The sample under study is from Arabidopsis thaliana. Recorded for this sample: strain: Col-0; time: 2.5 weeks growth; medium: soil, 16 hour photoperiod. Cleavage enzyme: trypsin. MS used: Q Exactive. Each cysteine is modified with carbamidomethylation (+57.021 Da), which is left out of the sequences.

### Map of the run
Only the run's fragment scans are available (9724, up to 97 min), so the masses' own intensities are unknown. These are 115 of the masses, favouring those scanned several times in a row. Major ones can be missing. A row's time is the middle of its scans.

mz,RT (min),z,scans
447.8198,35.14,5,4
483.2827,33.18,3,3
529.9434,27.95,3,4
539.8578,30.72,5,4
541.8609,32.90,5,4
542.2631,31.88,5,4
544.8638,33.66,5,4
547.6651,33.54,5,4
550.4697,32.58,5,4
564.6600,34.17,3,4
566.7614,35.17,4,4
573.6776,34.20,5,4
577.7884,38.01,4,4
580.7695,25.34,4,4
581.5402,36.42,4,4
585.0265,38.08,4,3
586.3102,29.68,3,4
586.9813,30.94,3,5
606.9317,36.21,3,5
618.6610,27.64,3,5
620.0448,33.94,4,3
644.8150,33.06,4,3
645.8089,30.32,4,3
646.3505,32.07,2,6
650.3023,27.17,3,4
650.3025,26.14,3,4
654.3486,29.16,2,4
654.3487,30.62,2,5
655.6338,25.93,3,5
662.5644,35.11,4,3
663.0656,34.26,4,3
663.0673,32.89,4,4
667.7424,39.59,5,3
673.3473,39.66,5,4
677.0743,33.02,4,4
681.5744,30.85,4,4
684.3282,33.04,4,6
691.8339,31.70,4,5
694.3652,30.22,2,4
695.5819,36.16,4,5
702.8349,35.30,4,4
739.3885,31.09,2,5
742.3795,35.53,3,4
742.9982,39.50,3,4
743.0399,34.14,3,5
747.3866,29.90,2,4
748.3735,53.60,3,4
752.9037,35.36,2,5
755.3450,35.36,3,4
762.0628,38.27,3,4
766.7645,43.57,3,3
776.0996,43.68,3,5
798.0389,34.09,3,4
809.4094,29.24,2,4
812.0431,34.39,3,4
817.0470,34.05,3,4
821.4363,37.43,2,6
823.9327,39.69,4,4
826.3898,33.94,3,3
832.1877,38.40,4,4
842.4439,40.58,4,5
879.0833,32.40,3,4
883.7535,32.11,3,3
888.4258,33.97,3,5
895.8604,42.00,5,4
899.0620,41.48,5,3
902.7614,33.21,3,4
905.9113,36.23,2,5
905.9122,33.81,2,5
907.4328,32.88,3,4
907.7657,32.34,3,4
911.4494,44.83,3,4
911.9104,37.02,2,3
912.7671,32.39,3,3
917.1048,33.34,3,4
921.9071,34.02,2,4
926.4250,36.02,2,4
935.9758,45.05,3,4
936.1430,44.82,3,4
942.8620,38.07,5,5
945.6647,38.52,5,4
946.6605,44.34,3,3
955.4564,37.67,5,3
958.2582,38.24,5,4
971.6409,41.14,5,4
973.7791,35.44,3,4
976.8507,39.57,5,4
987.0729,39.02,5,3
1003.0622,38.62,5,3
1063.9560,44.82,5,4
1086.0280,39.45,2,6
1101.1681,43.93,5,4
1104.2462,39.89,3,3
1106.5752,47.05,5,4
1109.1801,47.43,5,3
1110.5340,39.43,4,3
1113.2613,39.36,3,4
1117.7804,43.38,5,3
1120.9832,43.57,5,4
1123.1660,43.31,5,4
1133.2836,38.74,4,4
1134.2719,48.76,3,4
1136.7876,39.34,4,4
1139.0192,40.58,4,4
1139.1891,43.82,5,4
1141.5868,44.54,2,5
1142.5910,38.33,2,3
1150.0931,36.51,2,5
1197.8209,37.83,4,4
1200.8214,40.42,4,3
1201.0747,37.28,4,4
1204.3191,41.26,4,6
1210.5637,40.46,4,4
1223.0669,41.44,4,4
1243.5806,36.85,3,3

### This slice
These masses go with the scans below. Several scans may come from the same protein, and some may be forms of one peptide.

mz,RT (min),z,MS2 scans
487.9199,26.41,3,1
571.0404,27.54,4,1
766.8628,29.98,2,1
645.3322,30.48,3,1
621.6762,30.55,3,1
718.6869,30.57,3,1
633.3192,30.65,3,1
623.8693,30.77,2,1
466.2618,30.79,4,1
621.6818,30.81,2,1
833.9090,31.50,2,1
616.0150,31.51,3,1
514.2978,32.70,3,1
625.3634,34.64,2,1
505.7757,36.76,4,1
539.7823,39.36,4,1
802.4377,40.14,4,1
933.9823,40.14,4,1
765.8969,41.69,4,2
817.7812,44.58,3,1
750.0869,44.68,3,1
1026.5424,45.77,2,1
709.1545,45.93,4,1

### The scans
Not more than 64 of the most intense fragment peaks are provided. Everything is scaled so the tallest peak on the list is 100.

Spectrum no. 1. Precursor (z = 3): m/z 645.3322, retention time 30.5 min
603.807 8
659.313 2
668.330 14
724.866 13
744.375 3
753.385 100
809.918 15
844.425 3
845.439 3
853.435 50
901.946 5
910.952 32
Ions assigned: 603.807 = y10++ | 668.330 = y11++ | 724.866 = y12++ | 753.385 = y13++ | 809.918 = y14++ | 853.435 = y15++ | 910.952 = y16++ | 845.439 = y7-NH3+ | 659.313 = y11-H2O++ | 744.375 = y13-H2O++ | 844.425 = y15-H2O++ | 901.946 = y16-H2O++
First choice: LDSIGLENTEANRQAFR
Chance of being right: 90%
From: Fructose-bisphosphate aldolase 2, chloroplastic (FBA2, Q944G9)

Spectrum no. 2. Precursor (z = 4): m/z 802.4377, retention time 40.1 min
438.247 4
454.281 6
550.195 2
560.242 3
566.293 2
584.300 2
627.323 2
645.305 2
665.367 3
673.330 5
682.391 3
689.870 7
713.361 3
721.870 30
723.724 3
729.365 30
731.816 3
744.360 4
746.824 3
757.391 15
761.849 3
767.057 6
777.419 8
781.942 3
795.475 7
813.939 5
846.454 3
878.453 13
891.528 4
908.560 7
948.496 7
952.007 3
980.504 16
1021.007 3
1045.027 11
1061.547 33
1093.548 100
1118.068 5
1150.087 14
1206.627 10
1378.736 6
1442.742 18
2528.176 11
Ions assigned: 1442.742 = y12+ | 721.870 = y12++ | 757.391 = y13++ | 813.939 = y14++ | 878.453 = y15++ | 980.504 = y17++ | 1045.027 = y18++ | 1093.548 = y19++ | 729.365 = y19+++ | 1150.087 = y20++ | 767.057 = y20+++ | 1206.627 = y21++ | 682.391 = b8+ | 795.475 = b9+ | 908.560 = b10+ | 1378.736 = y12-CH4SO+ | 689.870 = y12-CH4SO++ | 713.361 = y12-NH3++ | 846.454 = y15-CH4SO++ | 948.496 = y17-CH4SO++ | 1061.547 = y19-CH4SO++ | 566.293 = b7-NH3+ | 665.367 = b8-NH3+ | 891.528 = b10-NH3+ | 454.281 = int. RISP
First choice: GALNVGAVLILPEGFELAPPDRISPEM[Oxidation]KEK
Chance of being right: 90%
From: Cytochrome f (petA, P56771)

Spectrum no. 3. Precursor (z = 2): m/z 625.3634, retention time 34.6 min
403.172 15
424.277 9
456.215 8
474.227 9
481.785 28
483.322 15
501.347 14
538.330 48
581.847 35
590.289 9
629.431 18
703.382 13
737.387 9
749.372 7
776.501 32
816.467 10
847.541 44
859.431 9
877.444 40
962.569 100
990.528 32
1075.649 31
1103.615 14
Ions assigned: 501.347 = y4+ | 629.431 = y5+ | 776.501 = y6+ | 847.541 = y7+ | 424.277 = y7++ | 962.569 = y8+ | 481.785 = y8++ | 1075.649 = y9+ | 538.330 = y9++ | 581.847 = y10++ | 474.227 = b5+ | 749.372 = b7+ | 877.444 = b8+ | 990.528 = b9+ | 1103.615 = b10+ | 456.215 = b5-H2O+ | 859.431 = b8-H2O+
First choice: SSLDAFKQILK
Chance of being right: 99%
From: ADP,ATP carrier protein 1, mitochondrial (AAC1, P31167)

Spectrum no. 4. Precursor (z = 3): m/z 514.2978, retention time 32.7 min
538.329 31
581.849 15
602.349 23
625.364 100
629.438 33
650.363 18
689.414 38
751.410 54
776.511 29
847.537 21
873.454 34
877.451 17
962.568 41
Against scan 3, the neutral mass is about 291.16 Da heavier. The peaks in common include scan 3's y5+, y6+, y7+, y8+, y9++ and y10++.
Ions assigned: 629.438 = y5+ | 776.511 = y6+ | 847.537 = y7+ | 962.568 = y8+ | 538.329 = y9++ | 581.849 = y10++ | 625.364 = y11++ | 689.414 = y12++
First choice: YKSSLDAFKQILK
Chance of being right: 99%
From: ADP,ATP carrier protein 1, mitochondrial (AAC1, P31167)

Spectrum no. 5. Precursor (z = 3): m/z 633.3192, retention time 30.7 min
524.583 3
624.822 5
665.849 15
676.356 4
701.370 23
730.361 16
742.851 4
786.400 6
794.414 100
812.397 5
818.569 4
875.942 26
Ions assigned: 665.849 = y11++ | 701.370 = y12++ | 794.414 = y13++ | 875.942 = y14++
First choice: FYWAPTREDRIGVCK
Chance of being right: 90%
From: Ribulose bisphosphate carboxylase/oxygenase activase, chloroplastic (RCA, P10896)

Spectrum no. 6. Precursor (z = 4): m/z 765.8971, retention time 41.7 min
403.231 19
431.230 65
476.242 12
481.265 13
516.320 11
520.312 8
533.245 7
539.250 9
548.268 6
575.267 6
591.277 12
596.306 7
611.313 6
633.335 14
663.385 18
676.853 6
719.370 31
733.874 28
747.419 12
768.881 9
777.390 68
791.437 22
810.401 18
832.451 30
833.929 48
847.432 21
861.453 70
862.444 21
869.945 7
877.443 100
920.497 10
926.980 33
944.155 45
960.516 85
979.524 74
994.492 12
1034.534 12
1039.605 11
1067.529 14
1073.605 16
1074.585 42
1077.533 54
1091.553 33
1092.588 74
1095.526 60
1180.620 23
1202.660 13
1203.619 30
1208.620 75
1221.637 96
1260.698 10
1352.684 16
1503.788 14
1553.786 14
Ions assigned: 476.242 = y4+ | 591.277 = y5+ | 719.370 = y6+ | 832.451 = y7+ | 979.524 = y8+ | 1092.588 = y9+ | 1221.637 = y10+ | 1352.684 = y11+ | 676.853 = y11++ | 733.874 = y12++ | 1553.786 = y13+ | 777.390 = y13++ | 833.929 = y14++ | 877.443 = y15++ | 926.980 = y16++ | 944.155 = y24+++ | 810.401 = b6+ | 994.492 = b8+ | 1095.526 = b9+ | 548.268 = b9++ | 1208.620 = b10+ | 862.444 = b22+++ | 481.265 = y8-H2O++ | 1074.585 = y9-H2O+ | 1203.619 = y10-H2O+ | 768.881 = y13-NH3++ | 1077.533 = b9-H2O+ | 596.306 = b10-NH3++ | 1180.620 = a10+
First choice: VMFERFPSTLVSLSNMEIFIKDNNTK
Chance of being right: 99%
From: Probable plastid-lipid-associated protein 9, chloroplastic (PAP9, Q9M2P7)

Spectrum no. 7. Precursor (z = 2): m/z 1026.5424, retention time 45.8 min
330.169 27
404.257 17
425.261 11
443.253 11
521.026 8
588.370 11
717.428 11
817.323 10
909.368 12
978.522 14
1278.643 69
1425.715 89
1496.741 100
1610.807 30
Ions assigned: 404.257 = y4+ | 588.370 = y6+ | 717.428 = y7+ | 978.522 = y10+ | 1278.643 = y13+ | 1425.715 = y14+ | 1496.741 = y15+ | 330.169 = b3+ | 443.253 = b4+
First choice: ESLILAFNDAGGFEALVTGK
Chance of being right: 90%
From: Probable plastid-lipid-associated protein 9, chloroplastic (PAP9, Q9M2P7)

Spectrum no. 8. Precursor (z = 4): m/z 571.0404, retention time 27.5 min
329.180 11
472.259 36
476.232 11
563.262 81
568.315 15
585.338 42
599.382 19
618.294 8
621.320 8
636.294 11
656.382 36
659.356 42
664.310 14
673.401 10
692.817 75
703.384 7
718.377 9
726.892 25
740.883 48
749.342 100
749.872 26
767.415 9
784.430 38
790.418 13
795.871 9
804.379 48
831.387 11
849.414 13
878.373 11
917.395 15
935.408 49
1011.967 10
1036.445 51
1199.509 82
Ions assigned: 476.232 = y4+ | 563.262 = y5+ | 749.342 = y7+ | 878.373 = y8+ | 935.408 = y9+ | 1036.445 = y10+ | 1199.509 = y11+ | 664.310 = y12++ | 692.817 = y13++ | 472.259 = b5+ | 585.338 = b6+ | 656.382 = b7+ | 784.430 = b8+ | 329.180 = y3-H2O+ | 917.395 = y9-H2O+ | 804.379 = y15-H2O++ | 568.315 = b6-NH3+ | 767.415 = b8-NH3+
First choice: AKANSLAQLGKYTGEGESEEAK
Chance of being right: 99%
From: Fructose-bisphosphate aldolase 2, chloroplastic (FBA2, Q944G9) (or a close relative)

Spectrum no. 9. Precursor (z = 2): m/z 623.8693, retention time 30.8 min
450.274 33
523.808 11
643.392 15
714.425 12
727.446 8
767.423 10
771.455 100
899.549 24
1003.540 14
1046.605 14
Ions assigned: 643.392 = y6+ | 714.425 = y7+ | 771.455 = y8+ | 899.549 = y9+ | 450.274 = y9++ | 1046.605 = y10+ | 523.808 = y10++
First choice: SLFKGAGANILR
Chance of being right: 90%
From: ADP,ATP carrier protein 1, mitochondrial (AAC1, P31167) (or a close relative)

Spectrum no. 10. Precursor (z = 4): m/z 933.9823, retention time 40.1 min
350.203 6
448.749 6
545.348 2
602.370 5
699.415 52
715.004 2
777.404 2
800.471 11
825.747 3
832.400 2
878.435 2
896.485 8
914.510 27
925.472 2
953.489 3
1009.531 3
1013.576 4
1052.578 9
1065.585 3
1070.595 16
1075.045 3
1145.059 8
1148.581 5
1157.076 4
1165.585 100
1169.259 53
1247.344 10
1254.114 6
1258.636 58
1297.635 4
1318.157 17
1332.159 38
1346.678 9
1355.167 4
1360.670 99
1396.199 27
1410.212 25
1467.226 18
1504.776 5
Ions assigned: 545.348 = y5+ | 602.370 = y6+ | 699.415 = y7+ | 800.471 = y8+ | 914.510 = y9+ | 1013.576 = y10+ | 1070.595 = y11+ | 1169.259 = y31+++ | 1065.585 = b10+ | 1165.585 = b20++ | 777.404 = b20+++ | 1258.636 = b21++ | 1332.159 = b22++ | 1360.670 = b23++ | 1410.212 = b24++ | 1467.226 = b25++ | 896.485 = y9-H2O+ | 448.749 = y9-H2O++ | 1052.578 = y11-H2O+ | 1075.045 = y19-NH3++ | 1157.076 = b20-NH3++
First choice: LNPTPRPTTSPYLEGRWSFEWFGVNTPGSLAVR
Chance of being right: 90%
From: Probable plastid-lipid-associated protein 9, chloroplastic (PAP9, Q9M2P7)

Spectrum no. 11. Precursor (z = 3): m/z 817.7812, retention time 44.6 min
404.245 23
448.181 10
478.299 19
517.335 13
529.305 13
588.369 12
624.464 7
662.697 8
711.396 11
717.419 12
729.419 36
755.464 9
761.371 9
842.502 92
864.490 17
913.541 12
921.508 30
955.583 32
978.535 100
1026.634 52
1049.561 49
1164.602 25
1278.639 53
Compared with scan 7, this peptide measures about 399.25 Da heavier. Shared peaks include scan 7's y6+, y7+, y10+ and y13+. Moved by the same mass: scan 7's b3+ to 729.419 (b7+ here), b4+ to 842.502 (b8+ here).
Ions assigned: 404.245 = y4+ | 517.335 = y5+ | 588.369 = y6+ | 717.419 = y7+ | 864.490 = y8+ | 921.508 = y9+ | 978.535 = y10+ | 1049.561 = y11+ | 1164.602 = y12+ | 1278.639 = y13+ | 529.305 = b5+ | 729.419 = b7+ | 842.502 = b8+ | 955.583 = b9+ | 478.299 = b9++ | 1026.634 = b10+ | 711.396 = b7-H2O+
First choice: LSAKESLILAFNDAGGFEALVTGK
Chance of being right: 99%
From: Probable plastid-lipid-associated protein 9, chloroplastic (PAP9, Q9M2P7)

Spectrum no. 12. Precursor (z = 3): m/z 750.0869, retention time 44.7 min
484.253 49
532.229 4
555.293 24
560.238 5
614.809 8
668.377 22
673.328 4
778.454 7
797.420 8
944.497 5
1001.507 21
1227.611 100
Ions assigned: 484.253 = y4+ | 555.293 = y5+ | 668.377 = y6+ | 797.420 = y7+ | 944.497 = y8+ | 1001.507 = y9+ | 1227.611 = y11+ | 778.454 = b9-NH3+ | 560.238 = int. PEGFE | 673.328 = int. PEGFEL
First choice: GALNVGAVLILPEGFELAPPDR
Chance of being right: 90%
From: Cytochrome f (petA, P56771)

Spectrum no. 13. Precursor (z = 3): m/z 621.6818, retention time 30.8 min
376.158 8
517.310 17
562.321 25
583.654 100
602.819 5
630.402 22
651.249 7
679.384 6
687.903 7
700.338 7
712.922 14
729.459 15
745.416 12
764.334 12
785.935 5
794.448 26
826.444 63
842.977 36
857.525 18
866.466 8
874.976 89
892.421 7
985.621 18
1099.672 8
Ions assigned: 517.310 = y5+ | 630.402 = y6+ | 729.459 = y7+ | 857.525 = y8+ | 985.621 = y9+ | 826.444 = y14++ | 874.976 = y15++ | 583.654 = y15+++ | 764.334 = b6+ | 794.448 = y14-CH4SO++ | 842.977 = y15-CH4SO++ | 866.466 = y15-NH3++ | 700.338 = b6-CH4SO+ | 651.249 = int. PYDM[Oxidation]Q
First choice: IPYDM[Oxidation]QLKQVLANGKK isolated at M+1
Chance of being right: 99%
From: Cytochrome f (petA, P56771)

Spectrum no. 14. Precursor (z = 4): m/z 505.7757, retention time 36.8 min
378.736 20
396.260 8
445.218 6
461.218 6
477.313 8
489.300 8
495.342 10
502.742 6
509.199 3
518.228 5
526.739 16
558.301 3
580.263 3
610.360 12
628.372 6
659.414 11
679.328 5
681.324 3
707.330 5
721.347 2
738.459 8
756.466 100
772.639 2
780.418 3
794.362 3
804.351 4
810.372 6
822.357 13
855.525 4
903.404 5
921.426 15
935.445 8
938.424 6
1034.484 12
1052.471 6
Ions assigned: 489.300 = y4+ | 659.414 = y6+ | 756.466 = y7+ | 378.736 = y7++ | 855.525 = y8+ | 445.218 = b4+ | 558.301 = b5+ | 810.372 = b7+ | 938.424 = b8+ | 1052.471 = b9+ | 738.459 = y7-H2O+ | 396.260 = int. PGIK | 509.199 = int. E[Cation:Al]QNI | 610.360 = int. PGIKVD
First choice: MVDVLVEQNIVPGIKVDK with an aluminium ion in place of three protons (+23.958 Da); the site is not settled
Chance of being right: 90%
From: Fructose-bisphosphate aldolase 2, chloroplastic (FBA2, Q944G9) (or a close relative)

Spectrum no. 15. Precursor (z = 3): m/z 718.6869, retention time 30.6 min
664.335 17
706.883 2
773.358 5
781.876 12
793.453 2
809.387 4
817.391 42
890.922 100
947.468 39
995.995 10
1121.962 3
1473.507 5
Ions assigned: 781.876 = y13++ | 817.391 = y14++ | 890.922 = y15++ | 947.468 = y16++ | 995.995 = y17++ | 664.335 = y17+++ | 773.358 = y13-NH3++
First choice: YPIFAQQNYENPREATGR
Chance of being right: 90%
From: Cytochrome f (petA, P56771)

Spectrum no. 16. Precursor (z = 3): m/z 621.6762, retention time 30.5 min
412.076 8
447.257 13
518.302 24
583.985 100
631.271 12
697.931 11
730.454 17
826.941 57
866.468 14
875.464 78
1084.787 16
Ions assigned: 447.257 = y4+ | 518.302 = y5+ | 730.454 = y7+ | 826.941 = y14++ | 875.464 = y15++ | 583.985 = y15+++ | 866.468 = y15-H2O++
First choice: IPYDM[Oxidation]QLKQVLAN[Deamidated]GKK
Chance of being right: 75%
From: Cytochrome f (petA, P56771), if the peptide is right

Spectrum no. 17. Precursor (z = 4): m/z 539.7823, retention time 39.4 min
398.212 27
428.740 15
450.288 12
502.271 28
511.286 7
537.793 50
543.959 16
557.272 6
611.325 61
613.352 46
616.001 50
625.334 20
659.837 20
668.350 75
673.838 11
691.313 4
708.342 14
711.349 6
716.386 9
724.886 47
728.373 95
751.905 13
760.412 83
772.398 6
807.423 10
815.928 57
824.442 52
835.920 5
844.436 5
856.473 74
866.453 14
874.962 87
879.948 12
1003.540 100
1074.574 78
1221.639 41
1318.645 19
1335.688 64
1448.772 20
Ions assigned: 450.288 = y3+ | 613.352 = y4+ | 728.373 = y5+ | 856.473 = y6+ | 428.740 = y6++ | 1003.540 = y7+ | 502.271 = y7++ | 1074.574 = y8+ | 537.793 = y8++ | 1221.639 = y9+ | 611.325 = y9++ | 1335.688 = y10+ | 668.350 = y10++ | 1448.772 = y11+ | 724.886 = y11++ | 760.412 = y12++ | 824.442 = y13++ | 874.962 = y14++ | 616.001 = y15+++ | 708.342 = b6+ | 711.349 = y5-NH3+ | 1318.645 = y10-NH3+ | 659.837 = y10-NH3++ | 716.386 = y11-NH3++ | 751.905 = y12-NH3++ | 815.928 = y13-NH3++ | 866.453 = y14-NH3++ | 691.313 = b6-NH3+ | 511.286 = int. PTQAL | 625.334 = int. PTQALN
First choice: YFPTQALNFAFKDYFKR
Chance of being right: 99%
From: ADP,ATP carrier protein 1, mitochondrial (AAC1, P31167) (or a close relative)

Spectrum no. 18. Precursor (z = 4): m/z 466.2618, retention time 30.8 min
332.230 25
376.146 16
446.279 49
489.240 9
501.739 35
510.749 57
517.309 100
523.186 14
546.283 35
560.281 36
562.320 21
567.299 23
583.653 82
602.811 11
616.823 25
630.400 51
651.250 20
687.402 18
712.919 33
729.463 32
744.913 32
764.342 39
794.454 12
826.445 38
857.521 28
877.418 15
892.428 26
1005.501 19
Ions assigned: 332.230 = y3+ | 446.279 = y4+ | 517.309 = y5+ | 630.400 = y6+ | 729.463 = y7+ | 857.521 = y8+ | 687.402 = y12++ | 744.913 = y13++ | 826.445 = y14++ | 583.653 = y15+++ | 489.240 = b4+ | 764.342 = b6+ | 877.418 = b7+ | 1005.501 = b8+ | 616.823 = b10++ | 712.919 = y13-CH4SO++ | 794.454 = y14-CH4SO++ | 523.186 = int. PYDM[Oxidation] | 651.250 = int. PYDM[Oxidation]Q
First choice: IPYDM[Oxidation]QLKQVLANGKK
Chance of being right: 99%
From: Cytochrome f (petA, P56771)

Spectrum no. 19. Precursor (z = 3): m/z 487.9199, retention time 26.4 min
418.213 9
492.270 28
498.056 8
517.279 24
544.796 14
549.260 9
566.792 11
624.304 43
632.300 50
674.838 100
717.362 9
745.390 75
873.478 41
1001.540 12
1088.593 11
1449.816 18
Ions assigned: 517.279 = y4+ | 632.300 = y5+ | 745.390 = y6+ | 873.478 = y7+ | 1001.540 = y8+ | 566.792 = y9++ | 624.304 = y10++ | 674.838 = y11++ | 717.362 = b6+ | 492.270 = y8-H2O++
First choice: ITDMQKIDVNER
Chance of being right: 99%
From: Probable plastid-lipid-associated protein 9, chloroplastic (PAP9, Q9M2P7)

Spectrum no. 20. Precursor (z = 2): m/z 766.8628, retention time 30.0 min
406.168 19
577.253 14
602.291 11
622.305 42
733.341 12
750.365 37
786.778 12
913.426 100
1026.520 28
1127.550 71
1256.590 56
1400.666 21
Ions assigned: 622.305 = y6+ | 750.365 = y7+ | 913.426 = y8+ | 1026.520 = y9+ | 1127.550 = y10+ | 1256.590 = y11+ | 406.168 = b3+ | 733.341 = y7-NH3+ | 602.291 = b5-H2O+
First choice: FEETLYQSTTEGK
Chance of being right: 99%
From: Fructose-bisphosphate aldolase 2, chloroplastic (FBA2, Q944G9)

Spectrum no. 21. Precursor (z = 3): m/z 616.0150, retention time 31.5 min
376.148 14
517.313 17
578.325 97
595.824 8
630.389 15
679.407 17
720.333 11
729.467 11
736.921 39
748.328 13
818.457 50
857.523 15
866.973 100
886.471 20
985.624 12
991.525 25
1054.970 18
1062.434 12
Relative to scan 18, the neutral mass is about 15.99 Da lighter. Shared peaks include that scan's y5+, y6+, y7+ and y8+. Shifted by that mass, divided by the ion's charge: scan 18's y12++ to 679.407, y13++ to 736.921, y14++ to 818.457, y15+++ to 578.325.
Ions assigned: 517.313 = y5+ | 630.389 = y6+ | 729.467 = y7+ | 857.523 = y8+ | 985.624 = y9+ | 679.407 = y12++ | 736.921 = y13++ | 818.457 = y14++ | 866.973 = y15++ | 578.325 = y15+++ | 748.328 = b6+
First choice: IPYDMQLKQVLANGKK
Chance of being right: 99%
From: Cytochrome f (petA, P56771)

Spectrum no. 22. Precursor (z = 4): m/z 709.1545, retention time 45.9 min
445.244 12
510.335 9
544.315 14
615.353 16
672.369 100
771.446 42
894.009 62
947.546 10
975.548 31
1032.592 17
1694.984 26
Ions assigned: 445.244 = y4+ | 544.315 = y5+ | 615.353 = y6+ | 672.369 = y7+ | 771.446 = y8+ | 947.546 = b9+ | 894.009 = b16++ | 975.548 = b17++
First choice: FLKPSVAGFLLQKELDYLVGAVSNPK
Chance of being right: 90%
From: Phosphoglycerate kinase 1, chloroplastic (PGK1, Q9LD57) (or a close relative)

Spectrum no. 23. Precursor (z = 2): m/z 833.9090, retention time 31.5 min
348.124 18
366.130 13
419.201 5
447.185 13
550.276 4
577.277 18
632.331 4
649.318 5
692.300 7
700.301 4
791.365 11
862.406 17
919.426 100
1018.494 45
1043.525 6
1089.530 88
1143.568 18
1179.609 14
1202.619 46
Ions assigned: 919.426 = y7+ | 1018.494 = y8+ | 1089.530 = y9+ | 649.318 = b8+
First choice: APGPPTGAVM[Oxidation]QM[Oxidation]QPPR
Chance of being right: 60%
From: Multiple C2 domain and transmembrane region protein 6 (MCTP6, Q9SKA3), if the peptide is right

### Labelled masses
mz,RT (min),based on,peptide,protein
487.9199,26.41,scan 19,ITDMQKIDVNER,PAP9
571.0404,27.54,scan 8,AKANSLAQLGKYTGEGESEEAK,FBA2 (or a close relative)
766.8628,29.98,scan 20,FEETLYQSTTEGK,FBA2
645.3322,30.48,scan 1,LDSIGLENTEANRQAFR,FBA2
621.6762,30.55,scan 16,IPYDM[Oxidation]QLKQVLAN[Deamidated]GKK (uncertain),"petA, if the peptide is right"
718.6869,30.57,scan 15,YPIFAQQNYENPREATGR,petA
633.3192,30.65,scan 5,FYWAPTREDRIGVCK,RCA
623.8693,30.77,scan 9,SLFKGAGANILR,AAC1 (or a close relative)
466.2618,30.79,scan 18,IPYDM[Oxidation]QLKQVLANGKK,petA
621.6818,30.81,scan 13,IPYDM[Oxidation]QLKQVLANGKK isolated at M+1,petA
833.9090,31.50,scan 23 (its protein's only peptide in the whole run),APGPPTGAVM[Oxidation]QM[Oxidation]QPPR (uncertain),"MCTP6, if the peptide is right (rests on one peptide)"
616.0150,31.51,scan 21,IPYDMQLKQVLANGKK,petA
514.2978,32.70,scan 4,YKSSLDAFKQILK,AAC1
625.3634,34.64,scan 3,SSLDAFKQILK,AAC1
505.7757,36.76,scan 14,MVDVLVEQNIVPGIKVDK with an aluminium ion in place of three protons (+23.958 Da) (unlocalised),FBA2 (or a close relative)
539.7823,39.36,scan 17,YFPTQALNFAFKDYFKR,AAC1 (or a close relative)
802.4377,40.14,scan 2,GALNVGAVLILPEGFELAPPDRISPEM[Oxidation]KEK,petA
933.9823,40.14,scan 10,LNPTPRPTTSPYLEGRWSFEWFGVNTPGSLAVR,PAP9
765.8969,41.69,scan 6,VMFERFPSTLVSLSNMEIFIKDNNTK,PAP9
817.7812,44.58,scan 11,LSAKESLILAFNDAGGFEALVTGK,PAP9
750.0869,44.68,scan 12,GALNVGAVLILPEGFELAPPDR,petA
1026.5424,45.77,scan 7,ESLILAFNDAGGFEALVTGK,PAP9
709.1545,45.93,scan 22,FLKPSVAGFLLQKELDYLVGAVSNPK,PGK1 (or a close relative)

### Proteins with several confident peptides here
- Scans 1, 8, 14 and 20: 4 peptides of Fructose-bisphosphate aldolase 2, chloroplastic (FBA2, Q944G9). These scans cover residues 83-99, 118-130, 132-149 and 367-388 of its 398 residues. 2 of the peptides could also come from a close relative.
- Scans 2, 12, 13, 15, 18 and 21: 4 peptides of Cytochrome f (petA, P56771). These scans cover residues 36-53 and 86-131 of its 320 residues. Scan 16 may belong here too.
- Scans 3, 4, 9 and 17: 4 peptides of ADP,ATP carrier protein 1, mitochondrial (AAC1, P31167). These scans cover residues 154-170, 324-336 and 342-353 of its 381 residues. 2 of the peptides could also come from a close relative.
- Scans 6, 7, 10, 11 and 19: 5 peptides of Probable plastid-lipid-associated protein 9, chloroplastic (PAP9, Q9M2P7). These scans cover residues 74-109 and 116-174 of its 308 residues.